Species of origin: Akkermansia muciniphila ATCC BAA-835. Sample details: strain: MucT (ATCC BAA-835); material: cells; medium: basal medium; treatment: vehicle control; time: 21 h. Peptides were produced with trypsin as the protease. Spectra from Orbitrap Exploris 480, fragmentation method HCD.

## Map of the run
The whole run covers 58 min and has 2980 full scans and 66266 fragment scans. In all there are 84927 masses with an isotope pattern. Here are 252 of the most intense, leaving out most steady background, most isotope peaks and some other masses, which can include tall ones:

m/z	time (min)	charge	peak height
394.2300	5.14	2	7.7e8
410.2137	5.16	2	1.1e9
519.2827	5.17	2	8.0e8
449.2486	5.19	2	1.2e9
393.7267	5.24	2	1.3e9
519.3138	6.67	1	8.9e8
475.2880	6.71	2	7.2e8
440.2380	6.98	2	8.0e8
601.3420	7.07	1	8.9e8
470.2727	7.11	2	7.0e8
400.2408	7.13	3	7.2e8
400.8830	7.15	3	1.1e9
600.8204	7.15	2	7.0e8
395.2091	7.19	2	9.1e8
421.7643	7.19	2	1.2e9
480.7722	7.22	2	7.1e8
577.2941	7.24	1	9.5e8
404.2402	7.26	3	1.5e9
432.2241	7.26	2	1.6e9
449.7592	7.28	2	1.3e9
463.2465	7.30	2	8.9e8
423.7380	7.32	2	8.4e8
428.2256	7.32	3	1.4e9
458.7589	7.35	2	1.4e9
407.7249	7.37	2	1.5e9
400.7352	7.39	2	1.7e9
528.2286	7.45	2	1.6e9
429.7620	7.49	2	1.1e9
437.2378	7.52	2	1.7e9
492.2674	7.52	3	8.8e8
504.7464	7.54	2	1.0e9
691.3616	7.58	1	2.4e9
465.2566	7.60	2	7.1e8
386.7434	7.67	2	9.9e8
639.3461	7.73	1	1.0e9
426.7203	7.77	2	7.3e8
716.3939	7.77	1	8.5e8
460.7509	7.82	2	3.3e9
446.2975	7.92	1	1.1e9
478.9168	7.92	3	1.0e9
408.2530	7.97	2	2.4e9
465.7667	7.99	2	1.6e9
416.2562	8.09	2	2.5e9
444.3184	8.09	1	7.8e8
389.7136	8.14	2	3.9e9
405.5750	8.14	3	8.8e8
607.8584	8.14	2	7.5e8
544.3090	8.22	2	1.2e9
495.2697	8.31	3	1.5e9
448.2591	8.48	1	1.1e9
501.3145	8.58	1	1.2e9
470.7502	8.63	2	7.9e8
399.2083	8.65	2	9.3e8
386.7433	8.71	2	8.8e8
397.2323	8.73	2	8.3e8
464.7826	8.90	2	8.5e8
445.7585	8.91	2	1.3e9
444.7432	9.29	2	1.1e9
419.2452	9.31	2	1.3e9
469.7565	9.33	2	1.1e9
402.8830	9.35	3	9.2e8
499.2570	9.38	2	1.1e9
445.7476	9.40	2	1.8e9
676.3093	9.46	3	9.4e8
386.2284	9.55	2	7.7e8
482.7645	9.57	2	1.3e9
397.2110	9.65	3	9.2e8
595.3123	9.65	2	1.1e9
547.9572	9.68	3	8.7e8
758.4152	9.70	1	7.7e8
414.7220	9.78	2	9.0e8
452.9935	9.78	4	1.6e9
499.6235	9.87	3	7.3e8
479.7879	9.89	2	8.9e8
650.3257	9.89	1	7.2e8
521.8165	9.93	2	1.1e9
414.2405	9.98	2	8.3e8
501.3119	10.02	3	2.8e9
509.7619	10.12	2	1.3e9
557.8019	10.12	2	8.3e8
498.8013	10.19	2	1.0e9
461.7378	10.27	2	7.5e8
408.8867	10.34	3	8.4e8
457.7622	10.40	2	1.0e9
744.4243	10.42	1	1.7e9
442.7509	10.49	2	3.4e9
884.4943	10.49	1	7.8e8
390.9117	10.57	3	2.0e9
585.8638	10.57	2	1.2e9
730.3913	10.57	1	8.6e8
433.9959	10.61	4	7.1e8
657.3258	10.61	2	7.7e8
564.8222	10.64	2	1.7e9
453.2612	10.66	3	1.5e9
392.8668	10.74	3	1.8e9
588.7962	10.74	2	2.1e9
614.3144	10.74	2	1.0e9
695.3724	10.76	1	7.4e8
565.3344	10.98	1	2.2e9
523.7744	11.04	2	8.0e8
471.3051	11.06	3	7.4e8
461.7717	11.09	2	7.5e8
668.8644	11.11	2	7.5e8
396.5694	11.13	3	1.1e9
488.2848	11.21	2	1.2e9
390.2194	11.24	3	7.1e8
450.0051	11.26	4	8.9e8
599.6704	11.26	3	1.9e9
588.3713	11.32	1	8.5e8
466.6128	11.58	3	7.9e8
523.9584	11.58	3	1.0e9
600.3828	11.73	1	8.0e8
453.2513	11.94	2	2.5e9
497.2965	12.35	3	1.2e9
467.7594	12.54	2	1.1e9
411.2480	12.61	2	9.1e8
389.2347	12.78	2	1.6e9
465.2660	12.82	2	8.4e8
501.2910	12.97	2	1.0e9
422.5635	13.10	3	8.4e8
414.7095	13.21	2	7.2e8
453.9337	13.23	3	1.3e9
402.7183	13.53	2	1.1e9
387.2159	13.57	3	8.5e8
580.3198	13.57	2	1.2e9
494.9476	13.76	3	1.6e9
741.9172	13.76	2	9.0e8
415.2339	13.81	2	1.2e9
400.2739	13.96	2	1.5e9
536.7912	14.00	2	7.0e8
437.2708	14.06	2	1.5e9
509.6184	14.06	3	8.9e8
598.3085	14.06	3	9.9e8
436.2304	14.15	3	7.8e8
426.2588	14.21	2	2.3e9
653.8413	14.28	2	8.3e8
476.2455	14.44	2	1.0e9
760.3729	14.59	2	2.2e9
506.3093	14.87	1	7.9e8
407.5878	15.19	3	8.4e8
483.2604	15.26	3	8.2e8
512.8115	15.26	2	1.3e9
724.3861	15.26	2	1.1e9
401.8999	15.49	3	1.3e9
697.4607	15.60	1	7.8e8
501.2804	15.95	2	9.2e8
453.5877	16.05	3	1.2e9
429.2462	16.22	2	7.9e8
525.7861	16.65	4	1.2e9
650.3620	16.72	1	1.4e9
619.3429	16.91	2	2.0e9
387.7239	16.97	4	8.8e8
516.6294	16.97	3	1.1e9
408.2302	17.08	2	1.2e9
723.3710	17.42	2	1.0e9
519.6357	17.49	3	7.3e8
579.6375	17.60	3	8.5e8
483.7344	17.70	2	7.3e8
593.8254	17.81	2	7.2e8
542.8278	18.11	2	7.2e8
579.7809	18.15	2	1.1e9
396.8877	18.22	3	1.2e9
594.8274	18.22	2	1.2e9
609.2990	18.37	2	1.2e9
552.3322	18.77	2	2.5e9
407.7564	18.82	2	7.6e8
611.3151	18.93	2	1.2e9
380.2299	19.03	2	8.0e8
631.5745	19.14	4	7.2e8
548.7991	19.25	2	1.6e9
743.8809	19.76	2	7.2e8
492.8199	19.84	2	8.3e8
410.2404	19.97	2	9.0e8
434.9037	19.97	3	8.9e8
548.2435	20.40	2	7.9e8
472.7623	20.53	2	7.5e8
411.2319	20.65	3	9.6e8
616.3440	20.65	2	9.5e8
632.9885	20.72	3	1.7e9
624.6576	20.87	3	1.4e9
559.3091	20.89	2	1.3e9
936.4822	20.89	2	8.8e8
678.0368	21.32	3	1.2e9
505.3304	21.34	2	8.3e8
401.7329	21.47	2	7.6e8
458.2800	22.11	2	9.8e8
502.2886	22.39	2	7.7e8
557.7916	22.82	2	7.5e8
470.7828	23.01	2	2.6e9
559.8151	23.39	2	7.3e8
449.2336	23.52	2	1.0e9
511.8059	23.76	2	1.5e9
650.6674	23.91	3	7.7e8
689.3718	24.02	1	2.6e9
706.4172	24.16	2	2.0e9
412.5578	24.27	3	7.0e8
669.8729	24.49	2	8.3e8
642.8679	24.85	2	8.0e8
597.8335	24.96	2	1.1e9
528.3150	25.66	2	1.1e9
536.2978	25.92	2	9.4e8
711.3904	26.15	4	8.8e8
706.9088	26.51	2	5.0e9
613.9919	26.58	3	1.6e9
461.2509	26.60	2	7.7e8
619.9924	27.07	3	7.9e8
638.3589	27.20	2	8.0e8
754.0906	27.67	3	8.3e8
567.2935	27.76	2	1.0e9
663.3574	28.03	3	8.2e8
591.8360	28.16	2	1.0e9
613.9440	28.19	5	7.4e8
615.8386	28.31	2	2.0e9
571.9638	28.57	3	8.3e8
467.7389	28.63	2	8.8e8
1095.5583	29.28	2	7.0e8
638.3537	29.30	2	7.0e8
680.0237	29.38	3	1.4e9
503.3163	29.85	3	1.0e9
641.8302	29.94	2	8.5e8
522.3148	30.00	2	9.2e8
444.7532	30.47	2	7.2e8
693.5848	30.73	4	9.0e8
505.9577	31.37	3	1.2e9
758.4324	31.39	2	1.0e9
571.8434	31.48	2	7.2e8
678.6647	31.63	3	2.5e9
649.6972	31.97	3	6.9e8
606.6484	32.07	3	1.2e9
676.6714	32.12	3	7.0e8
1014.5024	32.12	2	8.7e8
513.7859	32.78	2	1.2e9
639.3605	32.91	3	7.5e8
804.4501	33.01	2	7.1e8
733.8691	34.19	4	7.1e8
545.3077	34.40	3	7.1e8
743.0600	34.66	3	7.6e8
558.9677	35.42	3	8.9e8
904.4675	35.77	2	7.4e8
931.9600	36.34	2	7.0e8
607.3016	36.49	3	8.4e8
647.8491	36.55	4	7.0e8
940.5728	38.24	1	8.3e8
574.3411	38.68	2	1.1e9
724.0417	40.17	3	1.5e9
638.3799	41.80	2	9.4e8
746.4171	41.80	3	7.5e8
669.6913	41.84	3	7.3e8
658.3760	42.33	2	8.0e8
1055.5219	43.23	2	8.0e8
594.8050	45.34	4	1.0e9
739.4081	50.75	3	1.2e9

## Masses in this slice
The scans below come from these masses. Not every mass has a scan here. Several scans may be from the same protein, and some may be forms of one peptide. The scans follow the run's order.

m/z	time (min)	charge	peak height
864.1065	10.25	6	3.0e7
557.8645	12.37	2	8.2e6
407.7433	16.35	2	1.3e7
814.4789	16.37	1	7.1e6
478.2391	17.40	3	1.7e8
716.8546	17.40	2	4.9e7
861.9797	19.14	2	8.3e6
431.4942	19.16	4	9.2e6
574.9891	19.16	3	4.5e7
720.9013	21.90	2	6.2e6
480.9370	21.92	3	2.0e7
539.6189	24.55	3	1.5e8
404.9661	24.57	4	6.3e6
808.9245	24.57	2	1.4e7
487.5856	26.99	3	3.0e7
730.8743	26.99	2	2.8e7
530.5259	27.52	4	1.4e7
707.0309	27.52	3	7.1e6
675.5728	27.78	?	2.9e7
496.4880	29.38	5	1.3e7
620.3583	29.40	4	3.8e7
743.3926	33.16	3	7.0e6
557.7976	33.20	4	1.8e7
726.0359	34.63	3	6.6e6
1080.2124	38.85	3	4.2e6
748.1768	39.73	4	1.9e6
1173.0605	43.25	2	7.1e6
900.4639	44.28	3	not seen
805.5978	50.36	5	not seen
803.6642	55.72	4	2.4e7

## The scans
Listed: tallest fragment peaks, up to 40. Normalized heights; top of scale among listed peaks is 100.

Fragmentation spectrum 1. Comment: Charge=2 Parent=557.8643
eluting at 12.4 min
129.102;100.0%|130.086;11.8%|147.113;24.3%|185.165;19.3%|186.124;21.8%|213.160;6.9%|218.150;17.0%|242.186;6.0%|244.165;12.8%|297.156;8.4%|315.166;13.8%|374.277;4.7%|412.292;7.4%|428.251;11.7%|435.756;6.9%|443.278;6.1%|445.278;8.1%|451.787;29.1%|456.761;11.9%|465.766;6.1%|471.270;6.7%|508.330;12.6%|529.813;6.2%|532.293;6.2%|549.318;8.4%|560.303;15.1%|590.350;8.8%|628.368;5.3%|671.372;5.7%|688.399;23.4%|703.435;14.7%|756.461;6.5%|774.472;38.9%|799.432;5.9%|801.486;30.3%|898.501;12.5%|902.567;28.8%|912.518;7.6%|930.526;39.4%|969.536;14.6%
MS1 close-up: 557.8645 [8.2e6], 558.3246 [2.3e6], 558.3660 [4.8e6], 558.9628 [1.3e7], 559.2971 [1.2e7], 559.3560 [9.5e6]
Annotation: y1-H2O+ = 129.102 | y1-NH3+ = 130.086 | y1+ = 147.113 | a2+ = 185.165 | b2+ = 213.160 | y3+ = 374.277 | b4+ = 412.292 | y8-NH3++ = 443.278 | y8++ = 451.787 | y9++ = 508.330 | y5+ = 590.350 | y6+ = 703.435 | y7-H2O+ = 756.461 | y7+ = 774.472 | y8+ = 902.567
What it could be:
* VLKALTDKVK, 0.99

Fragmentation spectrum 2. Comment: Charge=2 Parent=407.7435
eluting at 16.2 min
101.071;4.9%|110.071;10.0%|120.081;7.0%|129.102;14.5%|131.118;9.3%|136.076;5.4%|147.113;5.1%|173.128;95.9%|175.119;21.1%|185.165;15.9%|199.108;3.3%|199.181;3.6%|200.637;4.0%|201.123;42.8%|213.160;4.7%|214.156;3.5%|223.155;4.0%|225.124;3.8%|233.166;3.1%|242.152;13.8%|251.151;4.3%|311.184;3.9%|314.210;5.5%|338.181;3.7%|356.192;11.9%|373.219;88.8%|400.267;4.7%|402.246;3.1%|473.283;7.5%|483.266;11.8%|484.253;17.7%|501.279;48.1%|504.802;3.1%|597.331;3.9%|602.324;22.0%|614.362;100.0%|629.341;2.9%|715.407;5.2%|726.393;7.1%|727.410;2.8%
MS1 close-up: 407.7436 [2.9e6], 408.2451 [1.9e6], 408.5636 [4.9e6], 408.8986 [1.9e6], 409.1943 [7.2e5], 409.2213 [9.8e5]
Annotation: imm(Q) = 101.071 | a2+ = 173.128 | y1+ = 175.119 | internal PT = 199.108 | b2+ = 201.123 | internal LQ-CO = 214.156 | internal LQ = 242.152 | b3+ = 314.210 | y3-NH3+ = 356.192 | y3+ = 373.219 | y4-H2O+ = 483.266 | y4-NH3+ = 484.253 | y4+ = 501.279 | y5-NH3+ = 597.331 | y5+ = 614.362
What it could be:
* SLLQPTR, 0.95

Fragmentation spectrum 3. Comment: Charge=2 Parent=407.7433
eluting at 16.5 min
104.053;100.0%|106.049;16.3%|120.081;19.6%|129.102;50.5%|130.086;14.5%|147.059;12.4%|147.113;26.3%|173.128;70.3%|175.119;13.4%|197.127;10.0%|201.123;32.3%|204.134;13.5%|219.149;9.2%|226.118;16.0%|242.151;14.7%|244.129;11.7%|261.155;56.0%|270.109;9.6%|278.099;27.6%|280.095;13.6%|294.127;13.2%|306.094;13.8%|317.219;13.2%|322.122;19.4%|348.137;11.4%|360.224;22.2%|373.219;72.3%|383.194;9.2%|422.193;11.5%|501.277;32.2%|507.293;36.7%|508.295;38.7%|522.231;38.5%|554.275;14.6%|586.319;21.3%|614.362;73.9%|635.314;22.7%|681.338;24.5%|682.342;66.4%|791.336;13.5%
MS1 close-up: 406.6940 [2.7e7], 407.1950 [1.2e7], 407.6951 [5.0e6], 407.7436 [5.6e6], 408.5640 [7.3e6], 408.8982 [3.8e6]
Same precursor as scan 2 and at about the same time. Shared peaks include scan 2's b2+, y1+, y3+, y4+ and y5+.
Annotation: a2+ = 173.128 | y1+ = 175.119 | b2+ = 201.123 | y3+ = 373.219 | y4+ = 501.277 | y5+ = 614.362
What it could be:
* SLLQPTR, 0.98

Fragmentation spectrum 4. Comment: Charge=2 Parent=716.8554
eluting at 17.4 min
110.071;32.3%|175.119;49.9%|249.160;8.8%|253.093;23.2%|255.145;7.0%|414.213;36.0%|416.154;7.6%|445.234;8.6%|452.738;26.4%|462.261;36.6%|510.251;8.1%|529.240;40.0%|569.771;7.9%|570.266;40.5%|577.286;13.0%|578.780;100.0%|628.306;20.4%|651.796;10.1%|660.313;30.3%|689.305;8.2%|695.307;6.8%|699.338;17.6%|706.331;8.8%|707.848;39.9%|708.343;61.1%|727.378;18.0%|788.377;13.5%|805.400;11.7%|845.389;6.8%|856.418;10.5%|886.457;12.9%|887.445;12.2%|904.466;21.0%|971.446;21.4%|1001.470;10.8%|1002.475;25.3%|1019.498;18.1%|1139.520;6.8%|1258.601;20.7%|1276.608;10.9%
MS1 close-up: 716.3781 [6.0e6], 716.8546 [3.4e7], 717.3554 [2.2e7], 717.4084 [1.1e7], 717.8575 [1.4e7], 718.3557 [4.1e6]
Annotation: imm(H) = 110.071 | y1+ = 175.119 | a2+ = 249.160 | internal HD = 253.093 | b3+ = 414.213 | internal YHD = 416.154 | y3-NH3+ = 445.234 | y7++ = 452.738 | y3+ = 462.261 | y8++ = 510.251 | b4+ = 529.240 | y9-H2O++ = 569.771 | y9-NH3++ = 570.266 | y4+ = 577.286 | y9++ = 578.780 | b5+ = 628.306 | y10-NH3++ = 651.796 | y10++ = 660.313 | y5-NH3+ = 689.305 | y5+ = 706.331 | precursor-H2O++ = 707.848 | precursor-NH3++ = 708.343 | b6+ = 727.378 | y6-NH3+ = 788.377 | y6+ = 805.400 | b7+ = 856.418 | y7-H2O+ = 886.457 | y7-NH3+ = 887.445 | y7+ = 904.466 | b8+ = 971.446 | y8-NH3+ = 1002.475 | y8+ = 1019.498 | y9-NH3+ = 1139.520
What it could be:
* LYHDVVEDMRR, 0.99

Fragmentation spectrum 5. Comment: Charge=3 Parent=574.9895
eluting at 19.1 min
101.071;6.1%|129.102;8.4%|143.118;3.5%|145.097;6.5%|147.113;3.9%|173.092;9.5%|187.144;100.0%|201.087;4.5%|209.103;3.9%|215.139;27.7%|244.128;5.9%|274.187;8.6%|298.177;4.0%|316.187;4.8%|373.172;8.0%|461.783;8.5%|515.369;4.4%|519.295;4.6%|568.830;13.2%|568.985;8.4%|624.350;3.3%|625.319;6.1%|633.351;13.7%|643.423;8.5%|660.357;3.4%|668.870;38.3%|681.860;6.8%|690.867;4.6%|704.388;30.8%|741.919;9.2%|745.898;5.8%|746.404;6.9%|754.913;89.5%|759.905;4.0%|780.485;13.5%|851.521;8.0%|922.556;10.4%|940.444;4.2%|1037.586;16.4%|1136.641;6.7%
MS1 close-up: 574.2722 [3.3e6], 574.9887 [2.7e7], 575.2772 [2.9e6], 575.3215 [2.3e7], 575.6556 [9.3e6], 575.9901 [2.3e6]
Annotation: imm(Q) = 101.071 | y1-H2O+ = 129.102 | internal TA-CO = 145.097 | y1+ = 147.113 | internal TA = 173.092 | a2+ = 187.144 | internal AE = 201.087 | internal AH = 209.103 | b2+ = 215.139 | internal TAA = 244.128 | b3-H2O+ = 298.177 | b3+ = 316.187 | internal TAAE = 373.172 | y8++ = 461.783 | y4+ = 515.369 | y9++ = 519.295 | y10++ = 568.830 | precursor-H2O+++ = 568.985 | y11-H2O++ = 624.350 | y11++ = 633.351 | y5+ = 643.423 | y12-NH3++ = 660.357 | y12++ = 668.870 | y13++ = 704.388 | y14-NH3++ = 746.404 | y14++ = 754.913 | y6+ = 780.485 | y7+ = 851.521 | y8+ = 922.556 | y9+ = 1037.586
What it could be:
* TLTAAEVDAAHQRVLK, 0.99

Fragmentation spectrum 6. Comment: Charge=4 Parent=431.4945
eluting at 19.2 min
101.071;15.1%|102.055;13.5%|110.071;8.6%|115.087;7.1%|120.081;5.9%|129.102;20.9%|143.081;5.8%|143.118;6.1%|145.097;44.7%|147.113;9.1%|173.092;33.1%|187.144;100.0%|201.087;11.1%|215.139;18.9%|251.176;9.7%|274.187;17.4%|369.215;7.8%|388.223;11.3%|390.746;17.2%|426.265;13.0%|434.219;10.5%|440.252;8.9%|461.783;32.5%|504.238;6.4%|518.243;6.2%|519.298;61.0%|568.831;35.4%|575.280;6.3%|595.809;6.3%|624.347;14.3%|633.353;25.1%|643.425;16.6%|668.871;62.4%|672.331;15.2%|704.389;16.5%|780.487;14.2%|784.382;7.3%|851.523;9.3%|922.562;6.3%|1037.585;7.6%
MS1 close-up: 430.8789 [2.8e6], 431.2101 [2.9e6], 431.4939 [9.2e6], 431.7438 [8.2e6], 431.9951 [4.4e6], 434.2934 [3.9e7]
The same neutral mass as scan 5, in a different charge state and at about the same time. The peaks in common include scan 5's y8+, y8++, y9+, y9++, y10++, y11++, y12++ and y13++.
Annotation: imm(Q) = 101.071 | imm(E) = 102.055 | imm(H) = 110.071 | internal AA-CO = 115.087 | y1-H2O+ = 129.102 | internal AA = 143.081 | internal TA-CO = 145.097 | y1+ = 147.113 | internal TA = 173.092 | a2+ = 187.144 | internal AE = 201.087 | b2+ = 215.139 | b4-H2O+ = 369.215 | y6++ = 390.746 | y7++ = 426.265 | b5-H2O+ = 440.252 | y8++ = 461.783 | y9++ = 519.298 | y10++ = 568.831 | y11-H2O++ = 624.347 | y11++ = 633.353 | y5+ = 643.425 | y12++ = 668.871 | y13++ = 704.389 | y6+ = 780.487 | y7+ = 851.523 | y8+ = 922.562 | y9+ = 1037.585
What it could be:
* TLTAAEVDAAHQRVLK, 0.99

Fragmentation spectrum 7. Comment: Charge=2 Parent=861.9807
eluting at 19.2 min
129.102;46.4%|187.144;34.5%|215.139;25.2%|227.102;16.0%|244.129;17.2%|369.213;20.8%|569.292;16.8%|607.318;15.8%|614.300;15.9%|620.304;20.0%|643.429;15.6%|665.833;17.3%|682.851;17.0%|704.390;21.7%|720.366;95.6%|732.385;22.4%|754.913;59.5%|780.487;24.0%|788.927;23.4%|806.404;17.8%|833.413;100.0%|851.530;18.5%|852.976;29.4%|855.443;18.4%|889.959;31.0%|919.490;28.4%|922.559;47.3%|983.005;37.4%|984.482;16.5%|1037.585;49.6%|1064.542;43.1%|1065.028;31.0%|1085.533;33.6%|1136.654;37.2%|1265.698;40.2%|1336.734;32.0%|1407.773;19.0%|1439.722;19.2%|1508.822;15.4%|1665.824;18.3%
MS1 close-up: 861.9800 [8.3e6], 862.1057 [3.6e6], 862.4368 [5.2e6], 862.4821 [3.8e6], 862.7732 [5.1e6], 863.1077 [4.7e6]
The same neutral mass as scan 5, at another charge and at about the same time. Shared peaks include that scan's b2+, y5+, y6+, y7+, y8+, y9+, y13++ and y14++.
Annotation: y1-H2O+ = 129.102 | a2+ = 187.144 | b2+ = 215.139 | internal TAA = 244.129 | b4-H2O+ = 369.213 | b6-H2O+ = 569.292 | y5+ = 643.429 | b13++ = 682.851 | y13++ = 704.390 | b14++ = 732.385 | y14++ = 754.913 | y6+ = 780.487 | b15++ = 788.927 | y7+ = 851.530 | precursor-H2O++ = 852.976 | y8+ = 922.559 | y9+ = 1037.585 | y10+ = 1136.654 | y11+ = 1265.698 | y12+ = 1336.734 | y13+ = 1407.773 | y14+ = 1508.822
What it could be:
* TLTAAEVDAAHQRVLK, 0.99

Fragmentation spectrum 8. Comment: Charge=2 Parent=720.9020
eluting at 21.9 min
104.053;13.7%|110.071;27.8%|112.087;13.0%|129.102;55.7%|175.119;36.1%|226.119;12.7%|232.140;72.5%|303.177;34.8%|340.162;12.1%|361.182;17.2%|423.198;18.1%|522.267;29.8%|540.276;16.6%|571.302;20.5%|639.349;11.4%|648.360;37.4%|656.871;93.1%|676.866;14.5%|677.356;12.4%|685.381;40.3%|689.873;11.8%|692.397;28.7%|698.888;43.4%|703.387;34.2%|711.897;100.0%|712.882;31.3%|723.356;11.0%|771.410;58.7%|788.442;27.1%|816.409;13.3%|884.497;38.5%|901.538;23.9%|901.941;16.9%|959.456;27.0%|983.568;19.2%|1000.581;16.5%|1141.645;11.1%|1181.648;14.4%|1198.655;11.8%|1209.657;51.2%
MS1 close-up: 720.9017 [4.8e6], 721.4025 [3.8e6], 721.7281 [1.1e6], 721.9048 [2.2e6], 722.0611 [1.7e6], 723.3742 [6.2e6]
Annotation: imm(R-NH3) = 112.087 | y1+ = 175.119 | b3+ = 226.119 | y2+ = 232.140 | b5+ = 340.162 | y3+ = 361.182 | b6-H2O+ = 423.198 | b7-H2O+ = 522.267 | b7+ = 540.276 | y13-NH3++ = 648.360 | y13++ = 656.871 | y14-NH3++ = 676.866 | y14++ = 685.381 | precursor-H2O++ = 711.897 | y7-NH3+ = 771.410 | y7+ = 788.442 | y8-NH3+ = 884.497 | y9-NH3+ = 983.568 | y9+ = 1000.581 | y11-NH3+ = 1141.645 | y12-NH3+ = 1198.655 | b13+ = 1209.657
What it could be:
* AGPGGTVIGTLREGR, 0.99

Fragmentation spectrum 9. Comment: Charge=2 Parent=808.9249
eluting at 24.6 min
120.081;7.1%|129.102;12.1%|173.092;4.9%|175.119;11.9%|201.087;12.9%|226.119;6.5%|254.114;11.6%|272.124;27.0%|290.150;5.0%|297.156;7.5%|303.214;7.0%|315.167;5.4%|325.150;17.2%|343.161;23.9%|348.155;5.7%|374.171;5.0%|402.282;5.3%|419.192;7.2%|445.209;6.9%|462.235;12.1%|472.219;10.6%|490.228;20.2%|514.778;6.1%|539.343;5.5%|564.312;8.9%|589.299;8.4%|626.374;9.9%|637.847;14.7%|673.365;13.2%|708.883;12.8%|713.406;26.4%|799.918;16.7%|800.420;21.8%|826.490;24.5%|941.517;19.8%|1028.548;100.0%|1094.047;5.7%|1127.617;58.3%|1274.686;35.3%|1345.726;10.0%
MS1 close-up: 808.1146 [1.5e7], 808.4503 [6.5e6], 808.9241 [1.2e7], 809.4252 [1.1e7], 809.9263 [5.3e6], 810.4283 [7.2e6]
Annotation: imm(F) = 120.081 | a2+ = 173.092 | y1+ = 175.119 | b2+ = 201.087 | b3-H2O+ = 254.114 | b3+ = 272.124 | internal AAF = 290.150 | y2+ = 303.214 | a4+ = 315.167 | b4-H2O+ = 325.150 | b4+ = 343.161 | y3+ = 402.282 | a5+ = 462.235 | b5-H2O+ = 472.219 | b5+ = 490.228 | y9++ = 514.778 | y4+ = 539.343 | y10++ = 564.312 | b6+ = 589.299 | y5+ = 626.374 | y11++ = 637.847 | y12++ = 673.365 | y13++ = 708.883 | y6+ = 713.406 | precursor-H2O++ = 799.918 | precursor-H2O++ iso1 = 800.420 | y7+ = 826.490 | y8+ = 941.517 | y9+ = 1028.548 | y10+ = 1127.617 | y11+ = 1274.686 | y12+ = 1345.726
What it could be:
* EAAAFVSDISSHVKR, 0.99

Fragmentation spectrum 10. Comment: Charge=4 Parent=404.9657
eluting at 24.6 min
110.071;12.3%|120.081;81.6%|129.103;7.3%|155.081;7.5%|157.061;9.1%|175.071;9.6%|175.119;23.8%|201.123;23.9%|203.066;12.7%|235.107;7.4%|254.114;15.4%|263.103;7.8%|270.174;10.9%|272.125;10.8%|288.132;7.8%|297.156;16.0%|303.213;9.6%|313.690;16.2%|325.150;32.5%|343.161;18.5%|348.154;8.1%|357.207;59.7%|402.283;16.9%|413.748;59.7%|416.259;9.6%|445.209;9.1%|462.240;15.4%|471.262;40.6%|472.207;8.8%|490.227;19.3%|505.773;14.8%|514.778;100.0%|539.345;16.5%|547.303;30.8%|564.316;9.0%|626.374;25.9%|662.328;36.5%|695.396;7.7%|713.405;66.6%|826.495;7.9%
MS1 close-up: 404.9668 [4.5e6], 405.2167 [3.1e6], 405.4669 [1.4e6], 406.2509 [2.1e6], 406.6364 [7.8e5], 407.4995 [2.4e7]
The same neutral mass as scan 9, in a different charge state and at about the same time. Shared peaks include scan 9's y2+, y3+, y4+, y5+, y6+, y7+, y9++ and y10++.
Annotation: imm(H) = 110.071 | imm(F) = 120.081 | internal SS-H2O = 157.061 | internal SS = 175.071 | y1+ = 175.119 | internal IS = 201.123 | internal SD = 203.066 | b3-H2O+ = 254.114 | y4++ = 270.174 | b3+ = 272.125 | y2+ = 303.213 | y5++ = 313.690 | b4-H2O+ = 325.150 | b4+ = 343.161 | y6++ = 357.207 | y3+ = 402.283 | y7++ = 413.748 | y8++ = 471.262 | b5+ = 490.227 | y9-H2O++ = 505.773 | y9++ = 514.778 | y4+ = 539.345 | y10++ = 564.316 | y5+ = 626.374 | y6-H2O+ = 695.396 | y6+ = 713.405 | y7+ = 826.495
What it could be:
* EAAAFVSDISSHVKR, 0.99

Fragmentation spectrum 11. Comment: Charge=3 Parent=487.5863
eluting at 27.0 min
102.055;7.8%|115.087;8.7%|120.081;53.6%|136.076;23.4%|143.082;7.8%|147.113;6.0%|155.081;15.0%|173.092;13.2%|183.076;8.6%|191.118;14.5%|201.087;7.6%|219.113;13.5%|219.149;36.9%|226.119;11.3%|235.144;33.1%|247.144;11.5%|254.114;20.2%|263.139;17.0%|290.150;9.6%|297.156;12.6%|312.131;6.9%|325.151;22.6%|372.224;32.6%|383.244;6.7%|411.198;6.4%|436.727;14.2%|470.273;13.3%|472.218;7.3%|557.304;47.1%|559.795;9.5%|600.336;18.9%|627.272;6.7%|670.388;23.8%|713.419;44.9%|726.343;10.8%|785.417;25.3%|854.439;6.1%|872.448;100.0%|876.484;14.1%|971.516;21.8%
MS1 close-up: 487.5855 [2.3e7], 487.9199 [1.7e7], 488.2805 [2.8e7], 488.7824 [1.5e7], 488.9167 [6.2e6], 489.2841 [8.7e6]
Compared with scan 10, this peptide measures about 156.10 Da lighter. Moved by the same mass: that scan's y2+ to 147.113 (y1+ here), y4+ to 383.244 (y3+ here), y5+ to 470.273 (y4+ here), y6+ to 557.304 (y5+ here), y7+ to 670.388 (y6+ here).
Annotation: a1+ = 102.055 | internal AA-CO = 115.087 | imm(F) = 120.081 | internal AA = 143.082 | y1+ = 147.113 | a2+ = 173.092 | b2-H2O+ = 183.076 | internal AF-CO = 191.118 | b2+ = 201.087 | internal AF = 219.113 | internal FV-CO = 219.149 | internal FV = 247.144 | b3-H2O+ = 254.114 | internal AAF = 290.150 | internal SSH = 312.131 | b4-H2O+ = 325.151 | y3+ = 383.244 | internal SSHV = 411.198 | y8++ = 436.727 | y4+ = 470.273 | b5-H2O+ = 472.218 | y5+ = 557.304 | y10++ = 559.795 | y6+ = 670.388 | y7+ = 785.417 | y8-H2O+ = 854.439 | y8+ = 872.448 | y9+ = 971.516
What it could be:
* EAAAFVSDISSHVK, 0.99
Likely co-fragmented peptide: VYLLDPAGK, charge 2, m/z 488.28; its peaks: b2+ = 263.139 | y4+ = 372.224 | y6+ = 600.336 | y7+ = 713.419 | y8+ = 876.484

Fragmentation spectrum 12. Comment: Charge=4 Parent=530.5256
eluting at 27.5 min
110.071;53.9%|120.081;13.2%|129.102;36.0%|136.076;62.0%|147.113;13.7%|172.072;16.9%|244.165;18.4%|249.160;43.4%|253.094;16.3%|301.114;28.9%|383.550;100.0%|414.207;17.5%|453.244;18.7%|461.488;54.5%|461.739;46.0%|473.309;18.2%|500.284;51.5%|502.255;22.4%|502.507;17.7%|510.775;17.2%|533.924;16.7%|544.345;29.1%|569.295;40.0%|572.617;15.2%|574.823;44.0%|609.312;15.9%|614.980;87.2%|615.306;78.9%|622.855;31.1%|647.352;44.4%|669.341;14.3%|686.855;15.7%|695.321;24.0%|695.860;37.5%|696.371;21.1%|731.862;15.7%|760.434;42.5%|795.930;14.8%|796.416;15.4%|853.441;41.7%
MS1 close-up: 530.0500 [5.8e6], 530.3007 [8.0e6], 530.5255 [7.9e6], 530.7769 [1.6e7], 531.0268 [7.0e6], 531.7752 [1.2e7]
Annotation: imm(H) = 110.071 | imm(F) = 120.081 | y1-H2O+ = 129.102 | imm(Y) = 136.076 | y1+ = 147.113 | y2+ = 244.165 | a2+ = 249.160 | internal HD = 253.094 | y9+++ = 383.550 | y15++++ = 461.488 | y15++++ iso1 = 461.739 | y16++++ = 502.255 | y16++++ iso1 = 502.507 | y14+++ = 569.295 | y9++ = 574.823 | y15+++ = 614.980 | y16+++ = 669.341 | y13++ = 795.930 | y14++ = 853.441
What it could be:
* LYHDVVEDMRRFNVTPK, 0.90

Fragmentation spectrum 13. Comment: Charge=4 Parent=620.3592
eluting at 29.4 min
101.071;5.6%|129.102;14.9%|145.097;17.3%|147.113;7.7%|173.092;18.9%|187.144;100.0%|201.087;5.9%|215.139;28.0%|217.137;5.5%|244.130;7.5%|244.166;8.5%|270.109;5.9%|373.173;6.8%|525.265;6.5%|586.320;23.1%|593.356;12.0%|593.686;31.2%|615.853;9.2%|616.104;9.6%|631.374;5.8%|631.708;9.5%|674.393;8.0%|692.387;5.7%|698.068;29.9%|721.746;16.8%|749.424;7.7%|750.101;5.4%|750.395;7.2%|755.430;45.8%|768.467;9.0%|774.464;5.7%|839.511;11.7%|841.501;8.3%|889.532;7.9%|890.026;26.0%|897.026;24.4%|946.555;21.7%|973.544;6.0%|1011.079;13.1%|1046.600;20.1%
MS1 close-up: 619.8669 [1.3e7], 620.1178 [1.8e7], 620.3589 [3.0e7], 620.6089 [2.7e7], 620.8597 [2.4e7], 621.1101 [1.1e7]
Compared with scan 6, this peptide measures about 755.46 Da heavier. The peaks in common include scan 6's b2+ and y1+. Shifted by that mass, divided by the ion's charge: that scan's y6++ to 768.467 (y13++ here), y8++ to 839.511 (y15++ here), y9++ to 897.026 (y16++ here), y10++ to 946.555 (y17++ here), y11++ to 1011.079 (y18++ here).
Annotation: imm(Q) = 101.071 | y1-H2O+ = 129.102 | internal TA-CO = 145.097 | y1+ = 147.113 | internal TA = 173.092 | a2+ = 187.144 | internal AE = 201.087 | b2+ = 215.139 | internal DK = 244.130 | internal TAAE = 373.173 | precursor-H2O++++ = 615.853 | precursor-NH3++++ = 616.104 | y17+++ = 631.374 | y17+++ iso1 = 631.708 | y18+++ = 674.393 | y19+++ = 698.068 | y20+++ = 721.746 | y21+++ = 755.430 | y13++ = 768.467 | y15++ = 839.511 | y16++ = 897.026 | y17++ = 946.555 | y18++ = 1011.079 | y19++ = 1046.600
What it could be:
* TLTAAEVDAAHQRVLKALTDKVK, 0.90

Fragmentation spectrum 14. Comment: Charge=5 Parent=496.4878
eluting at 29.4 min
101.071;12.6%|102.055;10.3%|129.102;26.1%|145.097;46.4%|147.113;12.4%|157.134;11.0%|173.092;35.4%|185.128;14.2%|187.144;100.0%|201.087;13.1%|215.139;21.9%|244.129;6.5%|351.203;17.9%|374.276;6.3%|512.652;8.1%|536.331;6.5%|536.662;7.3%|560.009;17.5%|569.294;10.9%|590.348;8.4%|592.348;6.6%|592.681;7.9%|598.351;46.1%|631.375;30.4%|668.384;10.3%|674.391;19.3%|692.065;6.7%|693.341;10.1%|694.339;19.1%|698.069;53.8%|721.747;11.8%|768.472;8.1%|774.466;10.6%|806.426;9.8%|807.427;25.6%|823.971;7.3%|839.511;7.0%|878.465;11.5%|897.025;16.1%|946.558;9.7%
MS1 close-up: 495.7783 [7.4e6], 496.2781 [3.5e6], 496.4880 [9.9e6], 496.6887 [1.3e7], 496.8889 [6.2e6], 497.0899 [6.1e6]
Same neutral mass as scan 13, at another charge and at about the same time. Recurring here: that scan's y13++, y15++, y16++, y17++, y17+++, y18+++, y19+++ and y20+++.
Annotation: imm(Q) = 101.071 | imm(E) = 102.055 | y1-H2O+ = 129.102 | internal TA-CO = 145.097 | y1+ = 147.113 | internal AL-CO = 157.134 | internal TA = 173.092 | internal AL = 185.128 | a2+ = 187.144 | internal AE = 201.087 | b2+ = 215.139 | internal DK = 244.129 | y3+ = 374.276 | y13+++ = 512.652 | y14+++ = 536.331 | y14+++ iso1 = 536.662 | y15+++ = 560.009 | b6-H2O+ = 569.294 | y5+ = 590.348 | y16+++ = 598.351 | y17+++ = 631.375 | y18+++ = 674.391 | y19+++ = 698.069 | y20+++ = 721.747 | y13++ = 768.472 | y7+ = 774.466 | y15++ = 839.511 | y16++ = 897.025 | y17++ = 946.558
What it could be:
* TLTAAEVDAAHQRVLKALTDKVK, 0.99

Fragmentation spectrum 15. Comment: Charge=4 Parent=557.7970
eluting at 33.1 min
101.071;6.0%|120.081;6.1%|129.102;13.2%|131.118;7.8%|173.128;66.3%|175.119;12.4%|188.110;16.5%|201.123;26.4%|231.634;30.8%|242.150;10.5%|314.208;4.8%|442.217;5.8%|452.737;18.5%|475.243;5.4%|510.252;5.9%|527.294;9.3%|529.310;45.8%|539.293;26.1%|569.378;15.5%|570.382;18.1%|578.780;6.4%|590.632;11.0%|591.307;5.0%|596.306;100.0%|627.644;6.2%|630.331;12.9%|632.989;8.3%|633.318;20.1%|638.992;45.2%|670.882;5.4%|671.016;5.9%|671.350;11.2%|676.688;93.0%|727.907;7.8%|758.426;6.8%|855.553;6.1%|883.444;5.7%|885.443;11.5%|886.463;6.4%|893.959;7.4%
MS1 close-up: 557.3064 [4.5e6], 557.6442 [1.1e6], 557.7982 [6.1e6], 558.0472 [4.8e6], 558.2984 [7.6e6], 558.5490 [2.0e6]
Compared with scan 4, this peptide measures about 795.46 Da heavier. Shared peaks include scan 4's y1+, y7++, y8++ and y9++.
Annotation: imm(Q) = 101.071 | a2+ = 173.128 | y1+ = 175.119 | b2+ = 201.123 | y3++ = 231.634 | internal LQ = 242.150 | b3+ = 314.208 | y7++ = 452.737 | y8++ = 510.252 | y9++ = 578.780 | y14+++ = 596.306 | b16+++ = 633.318 | y15+++ = 638.992 | y16+++ = 676.688 | y14-NH3++ = 885.443 | y7-H2O+ = 886.463 | y14++ = 893.959
What it could be:
* SLLQPTRLYHDVVEDMRR, 0.99

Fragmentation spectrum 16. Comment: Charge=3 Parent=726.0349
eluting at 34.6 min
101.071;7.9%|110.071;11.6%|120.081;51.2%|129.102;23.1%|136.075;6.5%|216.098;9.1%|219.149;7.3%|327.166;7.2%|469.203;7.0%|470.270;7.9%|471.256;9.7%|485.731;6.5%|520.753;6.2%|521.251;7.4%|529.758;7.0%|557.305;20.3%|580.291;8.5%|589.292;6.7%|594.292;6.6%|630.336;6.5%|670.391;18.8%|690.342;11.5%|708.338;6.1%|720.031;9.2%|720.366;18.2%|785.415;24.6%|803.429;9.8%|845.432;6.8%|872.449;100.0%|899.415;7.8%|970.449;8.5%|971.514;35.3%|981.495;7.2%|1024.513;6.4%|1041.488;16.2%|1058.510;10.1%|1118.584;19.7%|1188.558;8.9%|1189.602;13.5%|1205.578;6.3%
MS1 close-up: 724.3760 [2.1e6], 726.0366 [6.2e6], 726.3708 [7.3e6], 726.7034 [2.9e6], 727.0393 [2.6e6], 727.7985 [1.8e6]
Compared with scan 11, this peptide measures about 715.35 Da heavier. Recurring here: that scan's y4+, y5+, y6+, y7+, y8+ and y9+.
Annotation: a1+ = 101.071 | imm(H) = 110.071 | imm(F) = 120.081 | y1-H2O+ = 129.102 | b2+ = 216.098 | b5-H2O+ = 469.203 | y4+ = 470.270 | b10-NH3++ = 485.731 | b11-H2O++ = 520.753 | b11-NH3++ = 521.251 | b11++ = 529.758 | y5+ = 557.305 | b12-H2O++ = 594.292 | y6+ = 670.391 | precursor-H2O+++ = 720.031 | precursor-NH3+++ = 720.366 | y7+ = 785.415 | y8+ = 872.449 | b9-NH3+ = 899.415 | b10-NH3+ = 970.449 | y9+ = 971.514 | y20++ = 1024.513 | b11-NH3+ = 1041.488 | b11+ = 1058.510 | y10+ = 1118.584 | b12-NH3+ = 1188.558 | b12+ = 1205.578
What it could be:
* QSGVDTKEAAAFVSDISSHVK, 0.99

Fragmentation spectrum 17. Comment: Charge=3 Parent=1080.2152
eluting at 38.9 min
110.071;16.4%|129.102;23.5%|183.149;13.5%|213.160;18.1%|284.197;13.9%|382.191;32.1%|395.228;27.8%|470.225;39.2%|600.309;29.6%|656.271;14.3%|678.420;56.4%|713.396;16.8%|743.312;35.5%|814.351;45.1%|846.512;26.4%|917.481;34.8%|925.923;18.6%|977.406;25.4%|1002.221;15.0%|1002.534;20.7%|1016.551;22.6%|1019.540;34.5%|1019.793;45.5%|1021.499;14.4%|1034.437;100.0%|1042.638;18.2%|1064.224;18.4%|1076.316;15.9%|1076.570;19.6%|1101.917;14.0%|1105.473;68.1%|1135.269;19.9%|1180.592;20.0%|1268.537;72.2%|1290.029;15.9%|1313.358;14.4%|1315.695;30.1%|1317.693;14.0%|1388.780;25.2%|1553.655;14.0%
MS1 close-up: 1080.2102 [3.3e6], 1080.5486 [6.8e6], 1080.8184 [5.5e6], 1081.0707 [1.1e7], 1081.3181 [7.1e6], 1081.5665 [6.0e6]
Annotation: b2+ = 213.160 | b3+ = 284.197 | internal PTPV = 395.228 | internal PLSGD = 470.225 | b7+ = 678.420 | y6+ = 743.312 | y7+ = 814.351 | b9+ = 846.512 | y17++ = 925.923 | y8+ = 977.406 | y9+ = 1034.437 | b11+ = 1042.638 | y10+ = 1105.473 | y11+ = 1268.537 | b15+ = 1388.780
What it could be:
* IVAPTPVPAPVATSSPLSGDIYAGYASNYTCR, 0.90

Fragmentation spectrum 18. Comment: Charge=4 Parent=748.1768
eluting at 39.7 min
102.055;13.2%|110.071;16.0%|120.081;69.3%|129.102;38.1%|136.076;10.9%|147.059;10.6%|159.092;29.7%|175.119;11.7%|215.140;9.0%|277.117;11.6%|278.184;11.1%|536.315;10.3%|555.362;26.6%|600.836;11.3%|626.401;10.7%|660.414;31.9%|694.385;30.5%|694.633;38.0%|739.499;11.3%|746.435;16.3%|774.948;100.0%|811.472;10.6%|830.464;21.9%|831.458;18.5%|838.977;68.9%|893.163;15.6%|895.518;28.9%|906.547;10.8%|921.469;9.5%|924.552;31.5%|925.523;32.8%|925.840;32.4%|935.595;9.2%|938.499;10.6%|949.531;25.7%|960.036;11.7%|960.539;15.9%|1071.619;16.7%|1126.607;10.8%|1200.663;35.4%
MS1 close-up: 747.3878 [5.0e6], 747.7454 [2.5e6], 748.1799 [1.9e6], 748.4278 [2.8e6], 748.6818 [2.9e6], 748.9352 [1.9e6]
Annotation: a1+ = 102.055 | imm(F) = 120.081 | y1+ = 175.119 | a2+ = 215.140 | internal FE = 277.117 | y5++ = 278.184 | b9++ = 536.315 | y5+ = 555.362 | b10++ = 600.836 | y6+ = 626.401 | y12++ = 660.414 | y14++ = 746.435 | y15++ = 774.948 | b7+ = 811.472 | y16-NH3++ = 830.464 | y16++ = 838.977 | y17++ = 895.518 | b8-H2O+ = 906.547 | b8+ = 924.552 | y9+ = 935.595 | y18++ = 960.036 | y18++ iso1 = 960.539 | b9+ = 1071.619 | b10+ = 1200.663
What it could be:
* ELLRTPTLFELQGGDERVPVIAPAVIR, 0.90

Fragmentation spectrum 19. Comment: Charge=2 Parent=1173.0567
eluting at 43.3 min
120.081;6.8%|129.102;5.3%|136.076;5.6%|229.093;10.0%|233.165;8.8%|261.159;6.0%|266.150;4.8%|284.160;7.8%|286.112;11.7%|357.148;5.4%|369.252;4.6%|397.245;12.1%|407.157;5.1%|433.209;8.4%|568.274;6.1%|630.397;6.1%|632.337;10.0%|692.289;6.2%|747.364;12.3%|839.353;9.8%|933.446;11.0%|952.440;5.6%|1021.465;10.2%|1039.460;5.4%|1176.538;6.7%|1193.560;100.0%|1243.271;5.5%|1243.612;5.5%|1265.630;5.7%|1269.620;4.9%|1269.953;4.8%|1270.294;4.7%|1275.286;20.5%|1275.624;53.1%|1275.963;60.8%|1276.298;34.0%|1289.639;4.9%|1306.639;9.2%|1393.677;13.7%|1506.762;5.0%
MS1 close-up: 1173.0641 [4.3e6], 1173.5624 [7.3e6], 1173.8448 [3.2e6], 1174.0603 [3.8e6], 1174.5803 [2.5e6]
Annotation: imm(F) = 120.081 | y1-H2O+ = 129.102 | imm(Y) = 136.076 | a2+ = 233.165 | b2+ = 261.159 | internal DYGA = 407.157 | b4+ = 433.209 | y6+ = 632.337 | y7+ = 747.364 | b8+ = 839.353 | y8+ = 933.446 | b9+ = 952.440 | b10-H2O+ = 1021.465 | y10-NH3+ = 1176.538 | y10+ = 1193.560 | y11+ = 1306.639 | y12+ = 1393.677 | y13+ = 1506.762
What it could be:
* FLGDYGADLSIPYWDNTAAQK, 0.90

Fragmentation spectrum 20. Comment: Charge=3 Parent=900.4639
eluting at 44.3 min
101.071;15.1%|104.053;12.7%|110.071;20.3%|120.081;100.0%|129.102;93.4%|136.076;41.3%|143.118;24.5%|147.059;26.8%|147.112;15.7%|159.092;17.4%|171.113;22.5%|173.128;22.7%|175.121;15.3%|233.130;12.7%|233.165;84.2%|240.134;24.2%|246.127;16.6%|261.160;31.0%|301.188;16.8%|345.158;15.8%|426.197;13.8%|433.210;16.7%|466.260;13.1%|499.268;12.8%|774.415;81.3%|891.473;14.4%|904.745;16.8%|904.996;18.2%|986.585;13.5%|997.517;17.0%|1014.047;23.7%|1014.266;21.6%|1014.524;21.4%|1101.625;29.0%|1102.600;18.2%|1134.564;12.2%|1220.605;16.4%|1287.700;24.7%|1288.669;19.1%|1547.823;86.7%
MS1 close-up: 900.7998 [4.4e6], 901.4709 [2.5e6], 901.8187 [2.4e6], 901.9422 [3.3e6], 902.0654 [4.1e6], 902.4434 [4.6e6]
Compared with scan 19, the neutral mass is about 354.27 Da heavier. The peaks in common include scan 19's b2+ and b4+. Moved by the same mass: scan 19's y7+ to 1101.625 (y10+ here), y8+ to 1287.700 (y11+ here), y10+ to 1547.823 (y13+ here).
Annotation: imm(Q) = 101.071 | imm(F) = 120.081 | y1-H2O+ = 129.102 | imm(Y) = 136.076 | internal LG-CO = 143.118 | y1+ = 147.112 | imm(W) = 159.092 | internal LG = 171.113 | a2+ = 233.165 | b2+ = 261.160 | b4+ = 433.210 | y13++ = 774.415 | y9+ = 986.585 | y10+ = 1101.625 | b11-H2O+ = 1134.564 | b22++ = 1220.605 | y11+ = 1287.700 | y13+ = 1547.823
What it could be:
* FLGDYGADLSIPYWDNTAAQKILK, 0.90

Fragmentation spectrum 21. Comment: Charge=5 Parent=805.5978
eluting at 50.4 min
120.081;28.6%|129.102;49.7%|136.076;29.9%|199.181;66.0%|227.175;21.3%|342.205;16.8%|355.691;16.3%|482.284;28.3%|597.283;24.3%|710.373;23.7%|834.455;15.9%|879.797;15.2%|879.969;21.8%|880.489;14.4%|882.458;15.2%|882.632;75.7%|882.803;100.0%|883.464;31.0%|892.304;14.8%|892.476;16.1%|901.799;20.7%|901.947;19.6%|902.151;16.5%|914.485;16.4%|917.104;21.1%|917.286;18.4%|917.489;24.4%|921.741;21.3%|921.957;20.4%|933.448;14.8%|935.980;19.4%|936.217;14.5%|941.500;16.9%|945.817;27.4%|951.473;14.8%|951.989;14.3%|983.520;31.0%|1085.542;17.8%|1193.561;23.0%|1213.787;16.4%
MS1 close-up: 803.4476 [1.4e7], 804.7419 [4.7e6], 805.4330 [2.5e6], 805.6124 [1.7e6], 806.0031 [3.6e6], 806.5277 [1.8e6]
Annotation: imm(F) = 120.081 | y1-H2O+ = 129.102 | imm(Y) = 136.076 | y10++ = 597.283 | y8+ = 933.448 | b10+ = 941.500 | y10+ = 1193.561
What it could be:
* AYAHITGGGLPENLERFLGDYGADLSIPYWDNTAAQK, 0.60

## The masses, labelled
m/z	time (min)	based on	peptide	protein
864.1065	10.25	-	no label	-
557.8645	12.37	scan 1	VLKALTDKVK	pheT
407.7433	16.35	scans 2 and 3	SLLQPTR	Phosphoribosylformylglycinamidine cyclo-ligase (B2UNI3)
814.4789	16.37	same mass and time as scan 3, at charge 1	SLLQPTR	Phosphoribosylformylglycinamidine cyclo-ligase (B2UNI3)
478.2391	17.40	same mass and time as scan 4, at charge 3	LYHDVVEDMRR	Phosphoribosylformylglycinamidine cyclo-ligase (B2UNI3)
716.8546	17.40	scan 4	LYHDVVEDMRR	Phosphoribosylformylglycinamidine cyclo-ligase (B2UNI3)
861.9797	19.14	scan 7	TLTAAEVDAAHQRVLK	pheT
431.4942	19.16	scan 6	TLTAAEVDAAHQRVLK	pheT
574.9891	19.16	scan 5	TLTAAEVDAAHQRVLK	pheT
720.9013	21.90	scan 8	AGPGGTVIGTLREGR	Phosphoribosylformylglycinamidine cyclo-ligase (B2UNI3)
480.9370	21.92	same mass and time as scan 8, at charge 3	AGPGGTVIGTLREGR	Phosphoribosylformylglycinamidine cyclo-ligase (B2UNI3)
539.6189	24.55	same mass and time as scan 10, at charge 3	EAAAFVSDISSHVKR	Phosphoribosylformylglycinamidine cyclo-ligase (B2UNI3)
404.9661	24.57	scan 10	EAAAFVSDISSHVKR	Phosphoribosylformylglycinamidine cyclo-ligase (B2UNI3)
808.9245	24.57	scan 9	EAAAFVSDISSHVKR	Phosphoribosylformylglycinamidine cyclo-ligase (B2UNI3)
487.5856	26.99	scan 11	EAAAFVSDISSHVK	Phosphoribosylformylglycinamidine cyclo-ligase (B2UNI3)
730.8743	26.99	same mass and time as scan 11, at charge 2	EAAAFVSDISSHVK	Phosphoribosylformylglycinamidine cyclo-ligase (B2UNI3)
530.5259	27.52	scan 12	LYHDVVEDMRRFNVTPK	Phosphoribosylformylglycinamidine cyclo-ligase (B2UNI3)
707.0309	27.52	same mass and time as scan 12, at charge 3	LYHDVVEDMRRFNVTPK	Phosphoribosylformylglycinamidine cyclo-ligase (B2UNI3)
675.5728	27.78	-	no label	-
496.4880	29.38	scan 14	TLTAAEVDAAHQRVLKALTDKVK	pheT
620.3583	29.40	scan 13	TLTAAEVDAAHQRVLKALTDKVK	pheT
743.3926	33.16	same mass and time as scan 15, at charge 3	SLLQPTRLYHDVVEDMRR	Phosphoribosylformylglycinamidine cyclo-ligase (B2UNI3)
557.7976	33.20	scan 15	SLLQPTRLYHDVVEDMRR	Phosphoribosylformylglycinamidine cyclo-ligase (B2UNI3)
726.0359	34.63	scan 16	QSGVDTKEAAAFVSDISSHVK	Phosphoribosylformylglycinamidine cyclo-ligase (B2UNI3)
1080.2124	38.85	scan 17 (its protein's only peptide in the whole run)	IVAPTPVPAPVATSSPLSGDIYAGYASNYTCR	Uncharacterized protein (B2UNG1) (rests on one peptide)
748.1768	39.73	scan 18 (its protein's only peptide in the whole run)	ELLRTPTLFELQGGDERVPVIAPAVIR	Uncharacterized protein (B2UN49) (rests on one peptide)
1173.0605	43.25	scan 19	FLGDYGADLSIPYWDNTAAQK	Phosphoribosylformylglycinamidine cyclo-ligase (B2UNI3)
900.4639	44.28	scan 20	FLGDYGADLSIPYWDNTAAQKILK	Phosphoribosylformylglycinamidine cyclo-ligase (B2UNI3)
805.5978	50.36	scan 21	AYAHITGGGLPENLERFLGDYGADLSIPYWDNTAAQK (uncertain)	Phosphoribosylformylglycinamidine cyclo-ligase (B2UNI3), if the peptide is right
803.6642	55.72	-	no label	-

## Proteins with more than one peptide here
- Scans 1, 5, 6, 7, 13 and 14: 3 peptides of Phenylalanine--tRNA ligase beta subunit (pheT, B2UP38). These scans cover residues 812-834 of its 839 residues.
- Scans 2, 3, 4, 8, 9, 10, 11, 12, 15, 16, 19 and 20: 10 peptides of Phosphoribosylformylglycinamidine cyclo-ligase (Amuc_0457, B2UNI3). These scans cover residues 9-30, 215-238, 255-278 and 310-324 of its 333 residues. Scan 21 may belong here too.